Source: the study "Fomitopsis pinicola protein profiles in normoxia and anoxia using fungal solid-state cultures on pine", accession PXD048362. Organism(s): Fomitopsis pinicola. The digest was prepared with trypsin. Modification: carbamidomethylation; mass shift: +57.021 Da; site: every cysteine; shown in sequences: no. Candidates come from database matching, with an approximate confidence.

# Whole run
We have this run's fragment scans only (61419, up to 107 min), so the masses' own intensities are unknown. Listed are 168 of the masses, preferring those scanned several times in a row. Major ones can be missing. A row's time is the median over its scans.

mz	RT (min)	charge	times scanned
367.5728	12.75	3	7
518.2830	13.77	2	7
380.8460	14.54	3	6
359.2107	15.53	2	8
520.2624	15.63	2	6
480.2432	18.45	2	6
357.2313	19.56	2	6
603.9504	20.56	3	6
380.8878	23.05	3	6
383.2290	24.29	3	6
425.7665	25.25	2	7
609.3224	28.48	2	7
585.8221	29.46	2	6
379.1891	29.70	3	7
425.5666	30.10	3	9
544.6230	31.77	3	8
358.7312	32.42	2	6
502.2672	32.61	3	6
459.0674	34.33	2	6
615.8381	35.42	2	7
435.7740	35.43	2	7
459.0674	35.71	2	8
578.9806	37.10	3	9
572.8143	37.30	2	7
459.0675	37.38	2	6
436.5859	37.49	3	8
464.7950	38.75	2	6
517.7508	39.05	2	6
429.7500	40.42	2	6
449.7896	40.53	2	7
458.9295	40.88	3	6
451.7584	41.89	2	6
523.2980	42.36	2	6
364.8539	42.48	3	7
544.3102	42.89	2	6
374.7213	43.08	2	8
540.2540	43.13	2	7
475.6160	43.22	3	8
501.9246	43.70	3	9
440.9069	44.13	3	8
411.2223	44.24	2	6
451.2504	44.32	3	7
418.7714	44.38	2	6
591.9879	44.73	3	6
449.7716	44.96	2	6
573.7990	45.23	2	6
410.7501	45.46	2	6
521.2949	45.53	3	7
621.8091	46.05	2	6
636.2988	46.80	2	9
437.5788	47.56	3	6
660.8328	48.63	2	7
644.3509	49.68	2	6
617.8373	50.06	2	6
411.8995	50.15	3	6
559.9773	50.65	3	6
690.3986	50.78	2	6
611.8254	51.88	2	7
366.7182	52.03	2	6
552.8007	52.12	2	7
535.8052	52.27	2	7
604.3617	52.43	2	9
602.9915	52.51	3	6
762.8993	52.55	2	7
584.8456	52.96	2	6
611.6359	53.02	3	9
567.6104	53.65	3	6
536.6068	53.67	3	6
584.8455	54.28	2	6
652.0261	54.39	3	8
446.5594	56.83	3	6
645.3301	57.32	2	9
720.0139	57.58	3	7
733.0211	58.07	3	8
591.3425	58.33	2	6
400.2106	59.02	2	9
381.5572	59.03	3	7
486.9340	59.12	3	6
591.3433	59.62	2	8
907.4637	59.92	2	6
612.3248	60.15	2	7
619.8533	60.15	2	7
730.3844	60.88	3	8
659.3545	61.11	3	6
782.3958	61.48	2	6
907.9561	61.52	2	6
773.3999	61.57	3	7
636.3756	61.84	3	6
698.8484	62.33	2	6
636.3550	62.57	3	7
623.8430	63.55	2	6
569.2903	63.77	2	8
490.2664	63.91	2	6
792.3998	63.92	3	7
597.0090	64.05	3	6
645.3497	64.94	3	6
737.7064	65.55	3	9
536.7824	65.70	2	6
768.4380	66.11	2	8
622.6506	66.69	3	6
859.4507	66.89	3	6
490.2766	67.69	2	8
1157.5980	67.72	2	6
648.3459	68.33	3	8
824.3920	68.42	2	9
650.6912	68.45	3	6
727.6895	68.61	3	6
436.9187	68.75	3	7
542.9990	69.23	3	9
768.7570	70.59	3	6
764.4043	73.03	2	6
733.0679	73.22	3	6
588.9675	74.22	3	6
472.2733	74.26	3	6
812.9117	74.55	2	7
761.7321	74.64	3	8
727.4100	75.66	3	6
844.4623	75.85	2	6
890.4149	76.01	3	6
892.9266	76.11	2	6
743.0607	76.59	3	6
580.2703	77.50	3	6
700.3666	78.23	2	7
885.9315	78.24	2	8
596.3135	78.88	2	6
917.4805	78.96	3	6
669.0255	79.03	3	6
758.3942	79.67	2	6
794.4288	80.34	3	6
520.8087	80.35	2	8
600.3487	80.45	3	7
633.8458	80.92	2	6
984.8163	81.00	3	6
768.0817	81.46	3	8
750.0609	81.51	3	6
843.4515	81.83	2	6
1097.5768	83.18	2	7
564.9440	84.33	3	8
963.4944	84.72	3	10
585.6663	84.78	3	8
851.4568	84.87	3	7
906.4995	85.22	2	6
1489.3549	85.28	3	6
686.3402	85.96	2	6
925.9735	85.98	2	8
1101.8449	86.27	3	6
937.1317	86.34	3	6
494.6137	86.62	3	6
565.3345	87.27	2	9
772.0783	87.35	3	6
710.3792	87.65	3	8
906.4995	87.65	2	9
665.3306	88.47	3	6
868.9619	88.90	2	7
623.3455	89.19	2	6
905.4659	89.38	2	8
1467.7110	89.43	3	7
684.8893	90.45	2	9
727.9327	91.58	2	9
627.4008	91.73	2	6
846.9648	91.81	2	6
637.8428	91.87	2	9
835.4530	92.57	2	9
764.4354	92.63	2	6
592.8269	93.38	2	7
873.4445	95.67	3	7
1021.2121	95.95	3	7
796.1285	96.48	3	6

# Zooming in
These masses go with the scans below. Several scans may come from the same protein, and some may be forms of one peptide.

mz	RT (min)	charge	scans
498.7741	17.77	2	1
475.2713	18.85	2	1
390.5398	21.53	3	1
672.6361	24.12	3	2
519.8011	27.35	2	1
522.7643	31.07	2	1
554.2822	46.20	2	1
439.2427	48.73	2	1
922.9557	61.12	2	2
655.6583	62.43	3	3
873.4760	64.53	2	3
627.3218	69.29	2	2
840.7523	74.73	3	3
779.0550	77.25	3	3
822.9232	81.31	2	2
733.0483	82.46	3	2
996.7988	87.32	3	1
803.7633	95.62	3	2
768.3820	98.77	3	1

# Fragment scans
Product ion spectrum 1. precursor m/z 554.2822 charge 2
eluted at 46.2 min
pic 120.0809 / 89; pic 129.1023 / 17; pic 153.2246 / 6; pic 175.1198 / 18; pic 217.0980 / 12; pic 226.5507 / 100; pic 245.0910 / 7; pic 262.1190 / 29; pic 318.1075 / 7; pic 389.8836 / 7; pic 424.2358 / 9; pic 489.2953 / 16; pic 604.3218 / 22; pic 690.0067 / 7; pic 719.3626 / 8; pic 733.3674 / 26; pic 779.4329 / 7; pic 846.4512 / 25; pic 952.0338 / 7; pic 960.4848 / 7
Assigned peaks: 175.1198 is y1; 489.2953 is y3; 604.3218 is y4; 733.3674 is y5; 846.4512 is y6; 960.4848 is y7; 262.1190 is b2; 245.0910 is b2-NH3; 120.0809 is Imm-F
Proposed peptide: FNLEDWKR
Probability correct: 0.99
Protein: Elongation factor 1-gamma (FOMPIDRAFT_1025472, S8DUG1, Fomitopsis schrenkii)

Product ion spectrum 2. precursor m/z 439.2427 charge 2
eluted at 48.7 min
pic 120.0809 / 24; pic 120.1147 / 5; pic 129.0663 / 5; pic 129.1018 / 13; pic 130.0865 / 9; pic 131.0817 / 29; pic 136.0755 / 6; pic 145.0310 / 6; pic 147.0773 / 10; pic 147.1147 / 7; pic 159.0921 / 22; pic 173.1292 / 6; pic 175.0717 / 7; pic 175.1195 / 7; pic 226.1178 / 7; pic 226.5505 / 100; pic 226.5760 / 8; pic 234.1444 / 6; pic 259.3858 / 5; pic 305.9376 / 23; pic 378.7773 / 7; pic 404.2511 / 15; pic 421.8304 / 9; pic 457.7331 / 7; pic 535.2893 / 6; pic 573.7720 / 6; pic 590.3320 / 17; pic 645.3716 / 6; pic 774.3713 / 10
Assigned peaks: 147.1147 is y1; 234.1444 is y2; 404.2511 is y4; 590.3320 is y5; 175.0717 is b2; 129.1018 is y1-H2O; 130.0865 is y1-NH3; 147.0773 is a2; 159.0921 is Imm-W
Proposed peptide: SSIWGLSK
Probability correct: 0.99
Protein: FCH-domain-containing protein (DAEQUDRAFT_732022, A0A165LW81, Daedalea quercina)

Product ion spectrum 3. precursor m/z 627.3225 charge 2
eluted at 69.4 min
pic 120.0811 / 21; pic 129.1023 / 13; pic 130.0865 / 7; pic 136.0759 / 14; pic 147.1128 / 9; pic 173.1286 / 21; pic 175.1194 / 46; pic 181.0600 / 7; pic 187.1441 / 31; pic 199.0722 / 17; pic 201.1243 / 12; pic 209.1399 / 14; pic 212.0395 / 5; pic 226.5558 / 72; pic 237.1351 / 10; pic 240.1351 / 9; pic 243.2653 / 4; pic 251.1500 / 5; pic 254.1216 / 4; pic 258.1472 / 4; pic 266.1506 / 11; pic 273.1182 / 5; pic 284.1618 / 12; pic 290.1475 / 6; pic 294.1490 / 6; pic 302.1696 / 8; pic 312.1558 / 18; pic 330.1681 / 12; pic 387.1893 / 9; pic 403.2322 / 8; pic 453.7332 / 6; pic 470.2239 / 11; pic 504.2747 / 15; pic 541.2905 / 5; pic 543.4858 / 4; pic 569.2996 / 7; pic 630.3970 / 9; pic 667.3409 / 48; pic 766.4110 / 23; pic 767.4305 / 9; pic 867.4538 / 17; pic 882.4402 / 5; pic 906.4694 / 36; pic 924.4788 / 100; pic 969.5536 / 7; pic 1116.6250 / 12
Assigned peaks: 175.1194 is y1; 290.1475 is y2; 403.2322 is y3; 504.2747 is y4; 667.3409 is y5; 766.4110 is y6; 867.4538 is y7; 924.4788 is y8; 330.1681 is b3; 387.1893 is b4; 273.1182 is y2-NH3; 906.4694 is y8-H2O; 453.7332 is y8-H2O++; 199.0722 is b2-H2O; 312.1558 is b3-H2O; 470.2239 is b5-H2O; 569.2996 is b6-H2O; 302.1696 is a3; 173.1286 is internal SI-CO; 201.1243 is internal SI; 240.1351 is internal SIG-H2O; 258.1472 is internal SIG; 136.0759 is Imm-Y
Proposed peptide: [+42.0106]-SSIGTVYTIDR
Probability correct: 0.99
Protein: Elongation factor 1-gamma (FOMPIDRAFT_1025472, S8DUG1, Fomitopsis schrenkii)

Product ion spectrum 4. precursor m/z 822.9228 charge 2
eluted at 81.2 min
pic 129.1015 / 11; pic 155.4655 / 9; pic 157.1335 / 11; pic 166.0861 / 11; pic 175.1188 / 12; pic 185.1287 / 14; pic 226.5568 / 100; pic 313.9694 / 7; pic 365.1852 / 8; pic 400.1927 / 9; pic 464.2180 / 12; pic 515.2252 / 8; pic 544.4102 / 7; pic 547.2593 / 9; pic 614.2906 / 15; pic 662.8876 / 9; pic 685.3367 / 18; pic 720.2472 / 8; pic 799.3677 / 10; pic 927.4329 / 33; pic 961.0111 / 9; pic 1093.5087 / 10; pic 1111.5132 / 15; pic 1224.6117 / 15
Assigned peaks: 166.0861 is y1; 515.2252 is b4; 614.2906 is b5; 685.3367 is b6; 799.3677 is b7; 400.1927 is b7++; 927.4329 is b8; 464.2180 is b8++; 1111.5132 is b10; 1224.6117 is b11; 1093.5087 is b10-H2O; 547.2593 is b10-H2O++; 157.1335 is internal IA-CO; 185.1287 is internal IA
Proposed peptide: HFETVANQPSLIAAF
Probability correct: 0.99
Protein: Elongation factor 1-gamma (FOMPIDRAFT_1025472, S8DUG1, Fomitopsis schrenkii)

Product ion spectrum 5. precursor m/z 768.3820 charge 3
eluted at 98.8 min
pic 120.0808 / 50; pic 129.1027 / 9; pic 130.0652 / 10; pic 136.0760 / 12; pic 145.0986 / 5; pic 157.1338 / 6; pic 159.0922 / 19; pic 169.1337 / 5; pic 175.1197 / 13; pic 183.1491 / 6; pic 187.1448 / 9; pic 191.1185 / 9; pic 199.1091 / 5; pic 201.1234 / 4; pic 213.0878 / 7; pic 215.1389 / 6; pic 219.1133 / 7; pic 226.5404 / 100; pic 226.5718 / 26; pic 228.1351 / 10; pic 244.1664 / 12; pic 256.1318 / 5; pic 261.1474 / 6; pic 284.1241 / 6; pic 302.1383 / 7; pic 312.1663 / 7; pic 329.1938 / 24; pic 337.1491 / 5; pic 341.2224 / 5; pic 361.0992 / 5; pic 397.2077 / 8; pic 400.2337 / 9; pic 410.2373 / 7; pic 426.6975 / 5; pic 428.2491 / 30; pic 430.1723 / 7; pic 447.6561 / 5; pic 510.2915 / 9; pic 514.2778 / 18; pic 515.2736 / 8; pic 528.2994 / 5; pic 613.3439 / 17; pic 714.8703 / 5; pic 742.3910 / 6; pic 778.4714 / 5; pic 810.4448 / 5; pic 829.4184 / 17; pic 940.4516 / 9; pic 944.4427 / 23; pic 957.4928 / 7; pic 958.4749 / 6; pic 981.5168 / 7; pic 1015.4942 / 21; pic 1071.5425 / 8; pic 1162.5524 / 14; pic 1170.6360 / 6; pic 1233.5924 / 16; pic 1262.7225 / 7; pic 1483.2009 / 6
Assigned peaks: 175.1197 is y1; 329.1938 is y3; 400.2337 is y4; 514.2778 is y5; 613.3439 is y6; 742.3910 is y7; 829.4184 is y8; 944.4427 is y9; 1015.4942 is y10; 1162.5524 is y11; 1233.5924 is y12; 302.1383 is b3; 528.2994 is b5; 312.1663 is y3-NH3; 213.0878 is b2-H2O; 284.1241 is b3-H2O; 397.2077 is b4-H2O; 510.2915 is b5-H2O; 940.4516 is b8-NH3; 191.1185 is internal AF-CO; 219.1133 is internal AF; 430.1723 is internal DQW; 120.0808 is Imm-F; 159.0922 is Imm-W
Proposed peptide: ETALIDQWIAFADSEVNAPGR
Probability correct: 0.99
Protein: Elongation factor 1-gamma (FOMPIDRAFT_1025472, S8DUG1, Fomitopsis schrenkii)

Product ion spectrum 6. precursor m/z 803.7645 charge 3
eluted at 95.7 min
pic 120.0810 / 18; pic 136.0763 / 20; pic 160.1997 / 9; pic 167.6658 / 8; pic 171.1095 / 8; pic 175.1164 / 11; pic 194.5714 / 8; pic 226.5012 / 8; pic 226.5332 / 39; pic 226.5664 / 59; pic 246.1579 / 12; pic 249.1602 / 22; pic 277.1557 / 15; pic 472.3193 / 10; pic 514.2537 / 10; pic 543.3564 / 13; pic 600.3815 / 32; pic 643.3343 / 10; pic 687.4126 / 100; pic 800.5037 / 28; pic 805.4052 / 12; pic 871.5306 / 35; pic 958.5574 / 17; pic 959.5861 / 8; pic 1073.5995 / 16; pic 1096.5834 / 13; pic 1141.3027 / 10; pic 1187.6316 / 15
Assigned peaks: 175.1164 is y1; 246.1579 is y2; 472.3193 is y4; 543.3564 is y5; 600.3815 is y6; 687.4126 is y7; 800.5037 is y8; 871.5306 is y9; 958.5574 is y10; 1073.5995 is y11; 1187.6316 is y12; 277.1557 is b2; 249.1602 is a2; 120.0810 is Imm-F; 136.0763 is Imm-Y
Proposed peptide: YLFGSVGVLGQTNDSAISGALIAR
Probability correct: 0.99
Protein: Elongation factor 1-gamma (FOMPIDRAFT_1025472, S8DUG1, Fomitopsis schrenkii)

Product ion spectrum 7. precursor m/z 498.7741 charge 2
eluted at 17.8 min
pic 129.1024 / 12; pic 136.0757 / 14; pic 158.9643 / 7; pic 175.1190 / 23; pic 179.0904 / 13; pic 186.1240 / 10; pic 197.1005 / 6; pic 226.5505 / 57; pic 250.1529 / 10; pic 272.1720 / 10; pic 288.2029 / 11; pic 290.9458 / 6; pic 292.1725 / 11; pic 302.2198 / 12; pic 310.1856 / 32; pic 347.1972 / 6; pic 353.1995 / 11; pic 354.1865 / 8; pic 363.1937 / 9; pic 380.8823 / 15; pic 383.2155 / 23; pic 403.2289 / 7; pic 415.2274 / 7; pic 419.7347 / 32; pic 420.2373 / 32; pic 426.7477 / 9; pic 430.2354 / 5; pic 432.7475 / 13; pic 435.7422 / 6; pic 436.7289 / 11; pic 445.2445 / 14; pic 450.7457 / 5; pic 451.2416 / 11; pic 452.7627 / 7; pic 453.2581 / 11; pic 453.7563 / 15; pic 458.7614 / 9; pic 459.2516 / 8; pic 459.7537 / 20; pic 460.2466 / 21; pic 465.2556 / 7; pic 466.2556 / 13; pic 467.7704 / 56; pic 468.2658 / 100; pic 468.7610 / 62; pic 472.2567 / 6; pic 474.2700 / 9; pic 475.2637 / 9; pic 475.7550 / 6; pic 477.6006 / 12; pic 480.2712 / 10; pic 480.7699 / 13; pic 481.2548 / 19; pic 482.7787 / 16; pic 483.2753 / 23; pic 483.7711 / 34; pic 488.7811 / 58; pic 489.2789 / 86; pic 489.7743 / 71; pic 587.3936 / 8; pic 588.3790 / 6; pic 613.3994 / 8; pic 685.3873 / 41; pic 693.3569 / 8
Assigned peaks: -
Proposed peptide: none found

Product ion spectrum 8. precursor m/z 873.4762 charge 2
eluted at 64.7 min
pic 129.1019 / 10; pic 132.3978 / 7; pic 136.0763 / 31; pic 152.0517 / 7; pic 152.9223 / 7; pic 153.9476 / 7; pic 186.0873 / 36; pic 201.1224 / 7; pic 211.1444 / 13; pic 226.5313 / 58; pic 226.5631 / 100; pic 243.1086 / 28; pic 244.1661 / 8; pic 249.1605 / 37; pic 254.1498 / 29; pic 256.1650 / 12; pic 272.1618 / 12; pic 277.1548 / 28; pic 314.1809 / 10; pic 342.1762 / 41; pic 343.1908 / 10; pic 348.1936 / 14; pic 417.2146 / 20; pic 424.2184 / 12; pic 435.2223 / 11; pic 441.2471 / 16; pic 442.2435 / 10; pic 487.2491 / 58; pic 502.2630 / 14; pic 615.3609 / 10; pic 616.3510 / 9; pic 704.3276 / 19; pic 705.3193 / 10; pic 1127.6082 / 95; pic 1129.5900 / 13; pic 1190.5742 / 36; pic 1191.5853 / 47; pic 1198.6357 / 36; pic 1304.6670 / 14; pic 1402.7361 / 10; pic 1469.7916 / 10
Assigned peaks: 244.1661 is y2; 502.2630 is y5; 1127.6082 is y11; 1198.6357 is y12; 1469.7916 is y15; 277.1548 is b2; 348.1936 is b3; 435.2223 is b4; 129.1019 is y1-H2O; 417.2146 is b4-H2O; 249.1605 is a2; 254.1498 is internal IAS-H2O; 272.1618 is internal IAS; 136.0763 is Imm-Y
Proposed peptide: YIASLAPNSTLLGSNPK
Probability correct: 0.90
Protein: Elongation factor 1-gamma (FOMPIDRAFT_1025472, S8DUG1, Fomitopsis schrenkii)

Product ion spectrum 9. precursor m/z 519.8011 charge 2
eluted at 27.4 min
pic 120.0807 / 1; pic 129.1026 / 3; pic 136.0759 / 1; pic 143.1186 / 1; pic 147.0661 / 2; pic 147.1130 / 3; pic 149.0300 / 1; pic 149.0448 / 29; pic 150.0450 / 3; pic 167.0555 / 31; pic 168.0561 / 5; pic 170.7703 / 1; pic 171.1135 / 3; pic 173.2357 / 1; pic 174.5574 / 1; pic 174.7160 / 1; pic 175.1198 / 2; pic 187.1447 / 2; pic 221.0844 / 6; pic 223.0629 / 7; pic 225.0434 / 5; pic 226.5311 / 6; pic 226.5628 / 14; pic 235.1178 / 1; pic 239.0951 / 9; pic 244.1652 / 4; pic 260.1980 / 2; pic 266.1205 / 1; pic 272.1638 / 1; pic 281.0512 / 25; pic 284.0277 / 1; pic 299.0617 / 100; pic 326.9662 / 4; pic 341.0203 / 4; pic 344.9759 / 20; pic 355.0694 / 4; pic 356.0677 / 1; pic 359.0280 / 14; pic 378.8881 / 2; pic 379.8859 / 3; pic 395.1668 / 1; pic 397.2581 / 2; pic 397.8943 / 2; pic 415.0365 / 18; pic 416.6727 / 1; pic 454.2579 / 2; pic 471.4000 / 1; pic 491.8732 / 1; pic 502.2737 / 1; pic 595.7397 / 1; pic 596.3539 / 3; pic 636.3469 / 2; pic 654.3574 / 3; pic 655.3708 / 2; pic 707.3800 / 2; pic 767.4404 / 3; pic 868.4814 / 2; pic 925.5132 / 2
Assigned peaks: 147.1130 is y1; 260.1980 is y2; 397.2581 is y3; 654.3574 is y5; 767.4404 is y6; 868.4814 is y7; 925.5132 is y8; 171.1135 is b2; 272.1638 is b3; 129.1026 is y1-H2O; 636.3469 is y5-H2O; 454.2579 is y8-H2O++; 143.1186 is a2; 244.1652 is a3
Proposed peptide: LGTLEQHLK
Probability correct: 0.90
Protein: Elongation factor 1-gamma (FOMPIDRAFT_1025472, S8DUG1, Fomitopsis schrenkii)

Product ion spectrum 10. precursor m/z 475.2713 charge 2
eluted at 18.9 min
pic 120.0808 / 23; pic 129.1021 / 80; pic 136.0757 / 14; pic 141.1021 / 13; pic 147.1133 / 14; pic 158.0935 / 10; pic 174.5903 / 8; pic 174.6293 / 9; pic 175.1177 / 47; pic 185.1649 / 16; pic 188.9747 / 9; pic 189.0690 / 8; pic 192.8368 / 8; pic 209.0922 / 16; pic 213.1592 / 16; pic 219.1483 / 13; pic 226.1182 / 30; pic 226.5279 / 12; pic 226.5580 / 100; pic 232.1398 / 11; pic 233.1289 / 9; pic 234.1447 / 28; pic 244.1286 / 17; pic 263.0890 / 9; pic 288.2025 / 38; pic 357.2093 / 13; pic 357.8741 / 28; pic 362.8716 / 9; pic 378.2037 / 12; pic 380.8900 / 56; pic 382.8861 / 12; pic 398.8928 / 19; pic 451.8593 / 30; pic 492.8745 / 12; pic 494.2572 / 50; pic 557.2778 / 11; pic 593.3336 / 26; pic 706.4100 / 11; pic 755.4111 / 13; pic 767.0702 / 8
Assigned peaks: 147.1133 is y1; 494.2572 is y4; 593.3336 is y5; 706.4100 is y6; 244.1286 is b2; 357.2093 is b3; 129.1021 is y1-H2O; 226.1182 is b2-H2O; 120.0808 is Imm-F
Proposed peptide: KDIVFEAK
Probability correct: 0.95
Protein: Uncharacterized protein (FOMPIDRAFT_124888, S8ETQ4, Fomitopsis schrenkii)

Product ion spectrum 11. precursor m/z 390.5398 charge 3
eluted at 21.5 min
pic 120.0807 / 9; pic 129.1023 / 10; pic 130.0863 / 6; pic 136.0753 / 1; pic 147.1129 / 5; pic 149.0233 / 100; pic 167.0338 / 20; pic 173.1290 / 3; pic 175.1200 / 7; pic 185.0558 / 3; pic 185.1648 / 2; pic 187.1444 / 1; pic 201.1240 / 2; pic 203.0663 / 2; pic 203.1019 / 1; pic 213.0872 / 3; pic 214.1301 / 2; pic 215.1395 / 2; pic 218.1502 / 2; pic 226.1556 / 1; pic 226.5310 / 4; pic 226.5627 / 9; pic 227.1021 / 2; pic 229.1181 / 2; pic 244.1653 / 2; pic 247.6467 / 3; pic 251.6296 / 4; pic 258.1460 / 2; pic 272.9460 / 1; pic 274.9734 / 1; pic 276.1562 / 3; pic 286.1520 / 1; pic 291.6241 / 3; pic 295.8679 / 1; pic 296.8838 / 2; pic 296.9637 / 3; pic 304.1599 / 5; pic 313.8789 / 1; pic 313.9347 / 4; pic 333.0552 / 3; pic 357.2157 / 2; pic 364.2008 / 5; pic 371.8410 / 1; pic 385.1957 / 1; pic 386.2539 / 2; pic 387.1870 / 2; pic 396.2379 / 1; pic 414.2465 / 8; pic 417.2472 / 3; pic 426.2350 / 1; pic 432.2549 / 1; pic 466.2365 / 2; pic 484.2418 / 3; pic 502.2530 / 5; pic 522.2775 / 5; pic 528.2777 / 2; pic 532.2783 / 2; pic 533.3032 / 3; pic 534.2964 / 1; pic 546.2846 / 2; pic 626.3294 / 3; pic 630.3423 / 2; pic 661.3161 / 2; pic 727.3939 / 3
Assigned peaks: 147.1129 is y1; 244.1653 is y2; 502.2530 is y4; 251.6296 is y4++; 630.3423 is y5; 727.3939 is y6; 364.2008 is y6++; 129.1023 is y1-H2O; 130.0863 is y1-NH3; 226.1556 is y2-H2O; 484.2418 is y4-H2O; 203.0663 is a2
Proposed peptide: DDLVPKEEPK
Probability correct: 0.75
Alternatives: other, probability 0.25
Protein: Elongation factor 1-gamma (FOMPIDRAFT_1025472, S8DUG1, Fomitopsis schrenkii), if the peptide is right

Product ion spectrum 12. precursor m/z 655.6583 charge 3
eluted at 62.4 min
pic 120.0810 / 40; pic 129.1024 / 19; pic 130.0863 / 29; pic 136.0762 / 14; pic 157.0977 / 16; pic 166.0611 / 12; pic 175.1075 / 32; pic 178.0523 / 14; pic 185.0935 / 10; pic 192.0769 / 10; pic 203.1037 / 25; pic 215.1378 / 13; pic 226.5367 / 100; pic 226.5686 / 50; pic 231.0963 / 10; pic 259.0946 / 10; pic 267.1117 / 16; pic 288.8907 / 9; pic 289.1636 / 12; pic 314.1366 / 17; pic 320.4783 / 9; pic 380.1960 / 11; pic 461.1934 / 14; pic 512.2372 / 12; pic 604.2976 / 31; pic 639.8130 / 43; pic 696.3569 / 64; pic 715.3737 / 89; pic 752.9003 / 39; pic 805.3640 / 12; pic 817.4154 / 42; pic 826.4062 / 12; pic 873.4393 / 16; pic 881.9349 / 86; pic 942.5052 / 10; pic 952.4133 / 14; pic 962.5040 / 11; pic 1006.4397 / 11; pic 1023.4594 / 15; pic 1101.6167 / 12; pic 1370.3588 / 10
Assigned peaks: 289.1636 is y3; 1023.4594 is y9; 512.2372 is y9++; 604.2976 is y11++; 639.8130 is y12++; 696.3569 is y13++; 752.9003 is y14++; 817.4154 is y15++; 881.9349 is y16++; 203.1037 is b2; 461.1934 is b4; 942.5052 is b9; 1006.4397 is y9-NH3; 873.4393 is y16-NH3++; 185.0935 is b2-H2O; 314.1366 is b3-H2O; 175.1075 is a2; 231.0963 is internal TE; 259.0946 is internal EE; 136.0762 is Imm-Y
Proposed peptide: TTEELLAAIDRGNYEGGR
Probability correct: 0.90
Protein: 3'(2'),5'-bisphosphate nucleotidase (DAEQUDRAFT_730435, A0A165MZF8, Daedalea quercina)

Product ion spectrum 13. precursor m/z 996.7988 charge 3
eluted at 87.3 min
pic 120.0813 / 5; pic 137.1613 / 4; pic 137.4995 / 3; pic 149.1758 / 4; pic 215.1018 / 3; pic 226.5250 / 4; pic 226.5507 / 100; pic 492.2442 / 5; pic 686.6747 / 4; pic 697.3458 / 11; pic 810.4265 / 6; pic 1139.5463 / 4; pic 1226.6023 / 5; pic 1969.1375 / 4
Assigned peaks: 697.3458 is y6; 810.4265 is y7; 1139.5463 is y10; 1226.6023 is y11; 215.1018 is b2; 120.0813 is Imm-F
Proposed peptide: VDFKYNEELTQTFM[+15.9949]SSNQIGGFFNR
Probability correct: 0.60
Alternatives: other, probability 0.40
Protein: Elongation factor 1-gamma (FOMPIDRAFT_1025472, S8DUG1, Fomitopsis schrenkii), if the peptide is right

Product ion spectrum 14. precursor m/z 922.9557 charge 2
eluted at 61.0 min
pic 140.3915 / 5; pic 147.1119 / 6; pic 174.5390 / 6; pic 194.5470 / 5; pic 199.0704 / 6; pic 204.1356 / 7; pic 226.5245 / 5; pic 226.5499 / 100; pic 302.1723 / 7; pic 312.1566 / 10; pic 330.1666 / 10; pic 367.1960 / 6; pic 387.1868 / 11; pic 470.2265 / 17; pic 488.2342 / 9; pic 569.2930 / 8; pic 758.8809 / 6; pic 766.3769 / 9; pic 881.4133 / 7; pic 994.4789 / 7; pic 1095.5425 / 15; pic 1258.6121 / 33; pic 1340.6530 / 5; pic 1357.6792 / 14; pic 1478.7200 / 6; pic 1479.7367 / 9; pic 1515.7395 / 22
Relative to scan 3, the neutral mass is about 591.27 Da heavier. Shared peaks include scan 3's b3 and b4. Shifted by that mass: that scan's y1 to 766.3769 (y6 here), y2 to 881.4133 (y7 here), y3 to 994.4789 (y8 here), y4 to 1095.5425 (y9 here), y5 to 1258.6121 (y10 here).
Assigned peaks: 147.1119 is y1; 204.1356 is y2; 367.1960 is y3; 766.3769 is y6; 881.4133 is y7; 994.4789 is y8; 1095.5425 is y9; 1258.6121 is y10; 1357.6792 is y11; 1515.7395 is y13; 330.1666 is b3; 387.1868 is b4; 488.2342 is b5; 1478.7200 is b13; 1340.6530 is y11-NH3; 199.0704 is b2-H2O; 312.1566 is b3-H2O; 470.2265 is b5-H2O; 569.2930 is b6-H2O; 302.1723 is a3
Proposed peptide: [+42.0106]-SSIGTVYTIDRQDYGK
Probability correct: 0.99
Protein: Elongation factor 1-gamma (FOMPIDRAFT_1025472, S8DUG1, Fomitopsis schrenkii)

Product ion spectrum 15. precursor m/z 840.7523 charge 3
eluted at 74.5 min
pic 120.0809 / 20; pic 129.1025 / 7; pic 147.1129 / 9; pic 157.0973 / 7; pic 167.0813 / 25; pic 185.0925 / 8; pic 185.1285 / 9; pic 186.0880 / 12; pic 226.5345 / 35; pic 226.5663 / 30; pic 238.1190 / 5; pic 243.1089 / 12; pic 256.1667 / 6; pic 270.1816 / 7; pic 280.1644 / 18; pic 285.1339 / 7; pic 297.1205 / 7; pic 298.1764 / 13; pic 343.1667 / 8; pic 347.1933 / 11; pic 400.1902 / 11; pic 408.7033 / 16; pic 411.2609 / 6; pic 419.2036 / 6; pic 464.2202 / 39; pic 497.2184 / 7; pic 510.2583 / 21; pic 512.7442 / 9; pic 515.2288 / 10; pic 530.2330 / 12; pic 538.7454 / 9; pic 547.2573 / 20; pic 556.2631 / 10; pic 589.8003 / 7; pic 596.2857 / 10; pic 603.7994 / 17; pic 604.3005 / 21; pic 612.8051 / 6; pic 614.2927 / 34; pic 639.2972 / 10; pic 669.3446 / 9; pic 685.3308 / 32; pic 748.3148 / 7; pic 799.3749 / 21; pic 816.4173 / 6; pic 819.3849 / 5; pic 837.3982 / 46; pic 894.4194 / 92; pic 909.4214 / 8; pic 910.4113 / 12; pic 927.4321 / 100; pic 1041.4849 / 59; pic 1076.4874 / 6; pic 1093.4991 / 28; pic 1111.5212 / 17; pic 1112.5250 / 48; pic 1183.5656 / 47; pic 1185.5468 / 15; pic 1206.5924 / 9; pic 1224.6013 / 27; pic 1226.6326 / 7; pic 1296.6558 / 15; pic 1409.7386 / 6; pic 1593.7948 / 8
Relative to scan 4, the neutral mass is about 875.40 Da heavier. Shared peaks include that scan's b5, b6, b7, b7++, b8, b8++, b10 and b11. Moved by the same mass: scan 4's y1 to 1041.4849 (y9 here).
Assigned peaks: 147.1129 is y1; 347.1933 is y3; 510.2583 is y4; 639.2972 is y5; 837.3982 is y7; 419.2036 is y7++; 894.4194 is y8; 1041.4849 is y9; 1112.5250 is y10; 1183.5656 is y11; 1296.6558 is y12; 1409.7386 is y13; 285.1339 is b2; 515.2288 is b4; 614.2927 is b5; 685.3308 is b6; 343.1667 is b6++; 799.3749 is b7; 400.1902 is b7++; 927.4321 is b8; 464.2202 is b8++; 512.7442 is b9++; 1111.5212 is b10; 556.2631 is b10++; 1224.6013 is b11; 612.8051 is b11++; 669.3446 is b12++; 129.1025 is y1-H2O; 819.3849 is y7-H2O; 497.2184 is b4-H2O; 596.2857 is b5-H2O; 909.4214 is b8-H2O; 910.4113 is b8-NH3; 1093.4991 is b10-H2O; 547.2573 is b10-H2O++; 1206.5924 is b11-H2O; 603.7994 is b11-H2O++; 157.0973 is internal PS-CO; 167.0813 is internal PS-H2O; 185.0925 is internal PS; 185.1285 is internal IA; 186.0880 is internal AN; 243.1089 is internal NQ; 256.1667 is internal IAA; 280.1644 is internal PSL-H2O; 298.1764 is internal PSL; 411.2609 is internal PSLI; 120.0809 is Imm-F; 604.3005 is b11-H2O++ 13C
Proposed peptide: HFETVANQPSLIAAFGPTEYAEK
Probability correct: 0.99
Protein: Elongation factor 1-gamma (FOMPIDRAFT_1025472, S8DUG1, Fomitopsis schrenkii)

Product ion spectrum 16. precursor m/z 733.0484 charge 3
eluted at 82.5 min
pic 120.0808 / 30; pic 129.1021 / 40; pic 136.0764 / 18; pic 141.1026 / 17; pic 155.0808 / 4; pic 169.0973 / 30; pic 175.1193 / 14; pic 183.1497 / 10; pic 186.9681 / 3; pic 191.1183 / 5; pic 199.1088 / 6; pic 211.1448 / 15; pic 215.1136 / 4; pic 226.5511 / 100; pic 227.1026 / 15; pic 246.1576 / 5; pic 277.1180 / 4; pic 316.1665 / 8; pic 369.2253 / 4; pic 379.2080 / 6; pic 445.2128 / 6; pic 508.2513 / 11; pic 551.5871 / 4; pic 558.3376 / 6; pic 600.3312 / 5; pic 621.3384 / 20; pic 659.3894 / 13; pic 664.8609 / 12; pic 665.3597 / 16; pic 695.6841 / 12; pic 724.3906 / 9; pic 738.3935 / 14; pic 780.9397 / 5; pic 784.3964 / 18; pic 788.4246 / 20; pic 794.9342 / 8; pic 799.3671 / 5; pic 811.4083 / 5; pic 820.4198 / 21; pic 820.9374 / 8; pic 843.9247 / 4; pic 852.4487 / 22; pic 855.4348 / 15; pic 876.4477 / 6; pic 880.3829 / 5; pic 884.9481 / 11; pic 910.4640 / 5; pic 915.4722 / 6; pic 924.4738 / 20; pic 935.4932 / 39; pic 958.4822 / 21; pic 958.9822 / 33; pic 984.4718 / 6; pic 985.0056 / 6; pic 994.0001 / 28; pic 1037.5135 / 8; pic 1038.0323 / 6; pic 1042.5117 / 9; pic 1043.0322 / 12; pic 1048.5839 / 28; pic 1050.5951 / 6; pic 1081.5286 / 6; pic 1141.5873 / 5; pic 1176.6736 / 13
Assigned peaks: 175.1193 is y1; 246.1576 is y2; 558.3376 is y5; 659.3894 is y6; 788.4246 is y7; 935.4932 is y8; 1048.5839 is y9; 1176.6736 is y10; 884.9481 is y16++; 958.4822 is y17++; 994.0001 is y18++; 1042.5117 is y19++; 211.1448 is b2; 876.4477 is y16-NH3++; 985.0056 is y18-H2O++; 799.3671 is b8-H2O; 811.4083 is b15-H2O++; 183.1497 is a2; 316.1665 is internal PAF; 120.0808 is Imm-F; 958.9822 is y17++ 13C
Proposed peptide: IPAFEGSDGFKLFETQAIAR
Probability correct: 0.99
Protein: Elongation factor 1-gamma (FOMPIDRAFT_1025472, S8DUG1, Fomitopsis schrenkii)

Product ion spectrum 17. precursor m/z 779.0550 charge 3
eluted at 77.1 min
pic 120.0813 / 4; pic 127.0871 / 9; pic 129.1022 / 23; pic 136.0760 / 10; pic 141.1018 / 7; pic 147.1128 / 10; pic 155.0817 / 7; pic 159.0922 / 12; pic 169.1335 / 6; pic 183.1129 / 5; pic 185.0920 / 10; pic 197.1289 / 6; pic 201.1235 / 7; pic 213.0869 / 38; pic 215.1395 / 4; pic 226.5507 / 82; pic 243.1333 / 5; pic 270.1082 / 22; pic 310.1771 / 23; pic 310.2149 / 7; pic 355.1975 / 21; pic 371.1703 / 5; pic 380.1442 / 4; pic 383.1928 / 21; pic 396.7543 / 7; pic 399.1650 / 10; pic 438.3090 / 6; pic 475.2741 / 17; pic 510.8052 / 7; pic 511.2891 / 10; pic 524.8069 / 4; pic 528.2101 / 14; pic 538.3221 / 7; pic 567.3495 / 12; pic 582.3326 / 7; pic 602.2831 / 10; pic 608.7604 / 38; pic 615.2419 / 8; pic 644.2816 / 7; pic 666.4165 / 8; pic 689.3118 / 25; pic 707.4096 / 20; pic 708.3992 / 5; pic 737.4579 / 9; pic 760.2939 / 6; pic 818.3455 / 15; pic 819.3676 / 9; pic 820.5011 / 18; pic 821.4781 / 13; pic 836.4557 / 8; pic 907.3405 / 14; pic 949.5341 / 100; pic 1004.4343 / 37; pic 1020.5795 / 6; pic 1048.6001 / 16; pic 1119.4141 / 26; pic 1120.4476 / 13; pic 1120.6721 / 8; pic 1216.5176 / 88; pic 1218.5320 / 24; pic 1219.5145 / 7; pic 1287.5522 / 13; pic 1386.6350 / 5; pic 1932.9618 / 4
Assigned peaks: 147.1128 is y1; 310.1771 is y2; 602.2831 is y4; 689.3118 is y5; 1004.4343 is y7; 1216.5176 is y9; 608.7604 is y9++; 1287.5522 is y10; 644.2816 is y10++; 1386.6350 is y11; 155.0817 is b2; 270.1082 is b3; 383.1928 is b4; 511.2891 is b5; 707.4096 is b7; 820.5011 is b8; 949.5341 is b9; 475.2741 is b9++; 1048.6001 is b10; 524.8069 is b10++; 129.1022 is y1-H2O; 127.0871 is a2; 355.1975 is a4; 169.1335 is internal PV-CO; 185.0920 is internal PD-CO; 197.1289 is internal PV; 213.0869 is internal PD; 215.1395 is internal IE-CO; 243.1333 is internal IE; 310.2149 is internal PVI; 380.1442 is internal ESY; 399.1650 is internal PDW; 438.3090 is internal IKPV; 528.2101 is internal PDWE; 538.3221 is internal PVIEV; 615.2419 is internal PDWES; 136.0760 is Imm-Y; 159.0922 is Imm-W
Proposed peptide: GPDIKPVIEVAPDWESYEYK
Probability correct: 0.99
Protein: Elongation factor 1-gamma (FOMPIDRAFT_1025472, S8DUG1, Fomitopsis schrenkii)

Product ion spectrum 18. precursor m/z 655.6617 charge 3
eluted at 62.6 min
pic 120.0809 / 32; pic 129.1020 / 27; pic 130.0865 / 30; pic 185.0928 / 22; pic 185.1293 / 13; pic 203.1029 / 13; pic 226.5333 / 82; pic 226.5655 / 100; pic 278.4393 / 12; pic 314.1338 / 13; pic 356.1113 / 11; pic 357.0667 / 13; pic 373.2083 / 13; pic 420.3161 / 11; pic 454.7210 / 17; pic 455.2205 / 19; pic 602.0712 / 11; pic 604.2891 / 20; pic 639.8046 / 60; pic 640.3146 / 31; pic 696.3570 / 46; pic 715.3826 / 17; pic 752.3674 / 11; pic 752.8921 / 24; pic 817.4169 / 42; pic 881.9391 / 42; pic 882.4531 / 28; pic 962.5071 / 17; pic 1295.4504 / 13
The same precursor as scan 12 and at about the same time. Shared peaks include scan 12's b2, y11++, y12++, y13++, y14++, y15++ and y16++.
Assigned peaks: 454.7210 is y8++; 604.2891 is y11++; 639.8046 is y12++; 696.3570 is y13++; 752.8921 is y14++; 817.4169 is y15++; 881.9391 is y16++; 203.1029 is b2; 185.0928 is b2-H2O; 314.1338 is b3-H2O; 455.2205 is y8++ 13C
Proposed peptide: TTEELLAAIDRGNYEGGR
Probability correct: 0.90
Protein: 3'(2'),5'-bisphosphate nucleotidase (DAEQUDRAFT_730435, A0A165MZF8, Daedalea quercina)

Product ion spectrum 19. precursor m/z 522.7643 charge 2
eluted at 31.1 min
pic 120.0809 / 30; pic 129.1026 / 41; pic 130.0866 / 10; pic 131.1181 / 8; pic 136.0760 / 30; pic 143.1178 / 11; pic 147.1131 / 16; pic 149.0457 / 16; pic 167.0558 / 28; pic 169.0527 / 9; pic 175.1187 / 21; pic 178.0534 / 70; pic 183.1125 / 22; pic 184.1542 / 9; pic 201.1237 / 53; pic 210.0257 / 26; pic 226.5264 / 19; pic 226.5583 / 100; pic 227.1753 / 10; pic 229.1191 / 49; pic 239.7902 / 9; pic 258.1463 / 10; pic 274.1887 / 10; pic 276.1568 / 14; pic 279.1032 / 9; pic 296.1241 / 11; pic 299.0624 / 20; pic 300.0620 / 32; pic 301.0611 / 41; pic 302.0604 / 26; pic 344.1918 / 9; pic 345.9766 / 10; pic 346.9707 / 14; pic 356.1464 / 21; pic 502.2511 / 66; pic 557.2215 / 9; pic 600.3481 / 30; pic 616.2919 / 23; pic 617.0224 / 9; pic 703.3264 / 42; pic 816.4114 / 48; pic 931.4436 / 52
Assigned peaks: -
Proposed peptide: no reliable match

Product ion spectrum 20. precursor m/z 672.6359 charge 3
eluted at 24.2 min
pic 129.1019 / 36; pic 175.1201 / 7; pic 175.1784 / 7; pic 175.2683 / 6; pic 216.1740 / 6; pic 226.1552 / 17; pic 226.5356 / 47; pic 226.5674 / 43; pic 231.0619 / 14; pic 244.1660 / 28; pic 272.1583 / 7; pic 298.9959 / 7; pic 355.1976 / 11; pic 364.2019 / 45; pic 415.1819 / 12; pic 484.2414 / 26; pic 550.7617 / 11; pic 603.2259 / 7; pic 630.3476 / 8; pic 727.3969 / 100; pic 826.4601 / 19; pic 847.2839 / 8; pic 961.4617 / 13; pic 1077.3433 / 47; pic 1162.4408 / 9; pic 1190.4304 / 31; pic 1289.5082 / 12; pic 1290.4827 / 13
Assigned peaks: 244.1660 is y2; 630.3476 is y5; 727.3969 is y6; 364.2019 is y6++; 826.4601 is y7; 603.2259 is b5; 847.2839 is b7; 1077.3433 is b9; 1190.4304 is b10; 1289.5082 is b11; 129.1019 is y1-H2O; 226.1552 is y2-H2O; 355.1976 is y3-H2O; 484.2414 is y4-H2O; 1162.4408 is a10; 231.0619 is internal DD
Proposed peptide: KEDDDEDDDLVPKEEPK
Probability correct: 0.90
Protein: Elongation factor 1-gamma (FOMPIDRAFT_1025472, S8DUG1, Fomitopsis schrenkii)

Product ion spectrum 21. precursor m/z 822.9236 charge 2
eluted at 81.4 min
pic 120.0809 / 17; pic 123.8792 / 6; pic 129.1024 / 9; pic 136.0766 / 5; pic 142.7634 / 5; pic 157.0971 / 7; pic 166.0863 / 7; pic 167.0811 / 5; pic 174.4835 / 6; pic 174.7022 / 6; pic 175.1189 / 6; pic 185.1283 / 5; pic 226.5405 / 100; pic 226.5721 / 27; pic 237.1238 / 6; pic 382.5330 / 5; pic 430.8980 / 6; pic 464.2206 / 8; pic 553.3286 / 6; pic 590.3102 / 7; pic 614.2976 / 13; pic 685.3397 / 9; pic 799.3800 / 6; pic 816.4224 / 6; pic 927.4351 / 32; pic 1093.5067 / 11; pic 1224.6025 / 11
Same precursor as scan 4 and at about the same time. Shared peaks include scan 4's b5, b6, b7, b8, b8++, b11 and y1.
Assigned peaks: 166.0863 is y1; 237.1238 is y2; 614.2976 is b5; 685.3397 is b6; 799.3800 is b7; 927.4351 is b8; 464.2206 is b8++; 1224.6025 is b11; 1093.5067 is b10-H2O; 120.0809 is Imm-F
Proposed peptide: HFETVANQPSLIAAF
Probability correct: 0.99
Protein: Elongation factor 1-gamma (FOMPIDRAFT_1025472, S8DUG1, Fomitopsis schrenkii)

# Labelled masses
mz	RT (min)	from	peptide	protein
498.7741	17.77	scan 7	unknown	-
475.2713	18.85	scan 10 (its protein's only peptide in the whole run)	KDIVFEAK	Uncharacterized protein (S8ETQ4) (rests on one peptide)
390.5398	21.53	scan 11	DDLVPKEEPK (uncertain)	Elongation factor 1-gamma (S8DUG1), if the peptide is right
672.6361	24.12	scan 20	KEDDDEDDDLVPKEEPK	Elongation factor 1-gamma (S8DUG1)
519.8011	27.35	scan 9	LGTLEQHLK	Elongation factor 1-gamma (S8DUG1)
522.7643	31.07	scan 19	unknown	-
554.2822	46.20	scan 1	FNLEDWKR	Elongation factor 1-gamma (S8DUG1)
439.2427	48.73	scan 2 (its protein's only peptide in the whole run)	SSIWGLSK	FCH-domain-containing protein (A0A165LW81) (rests on one peptide)
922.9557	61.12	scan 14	[+42.0106]-SSIGTVYTIDRQDYGK	Elongation factor 1-gamma (S8DUG1)
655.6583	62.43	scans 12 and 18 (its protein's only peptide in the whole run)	TTEELLAAIDRGNYEGGR	3'(2'),5'-bisphosphate nucleotidase (A0A165MZF8) (rests on one peptide)
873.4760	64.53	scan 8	YIASLAPNSTLLGSNPK	Elongation factor 1-gamma (S8DUG1)
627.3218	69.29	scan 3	[+42.0106]-SSIGTVYTIDR	Elongation factor 1-gamma (S8DUG1)
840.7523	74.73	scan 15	HFETVANQPSLIAAFGPTEYAEK	Elongation factor 1-gamma (S8DUG1)
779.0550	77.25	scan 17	GPDIKPVIEVAPDWESYEYK	Elongation factor 1-gamma (S8DUG1)
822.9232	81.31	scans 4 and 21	HFETVANQPSLIAAF	Elongation factor 1-gamma (S8DUG1)
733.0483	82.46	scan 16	IPAFEGSDGFKLFETQAIAR	Elongation factor 1-gamma (S8DUG1)
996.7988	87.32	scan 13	VDFKYNEELTQTFM[+15.9949]SSNQIGGFFNR (uncertain)	Elongation factor 1-gamma (S8DUG1), if the peptide is right
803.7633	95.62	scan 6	YLFGSVGVLGQTNDSAISGALIAR	Elongation factor 1-gamma (S8DUG1)
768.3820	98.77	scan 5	ETALIDQWIAFADSEVNAPGR	Elongation factor 1-gamma (S8DUG1)

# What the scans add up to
- Scans 1, 3, 4, 5, 6, 8, 9, 14, 15, 16, 17, 20 and 21: 12 peptides of Elongation factor 1-gamma (FOMPIDRAFT_1025472, S8DUG1, Fomitopsis schrenkii). These scans cover residues 2-17, 56-113, 142-150, 193-215, 245-261, 274-281 and 343-386 of its 421 residues. Scans 11 and 13 may belong here too.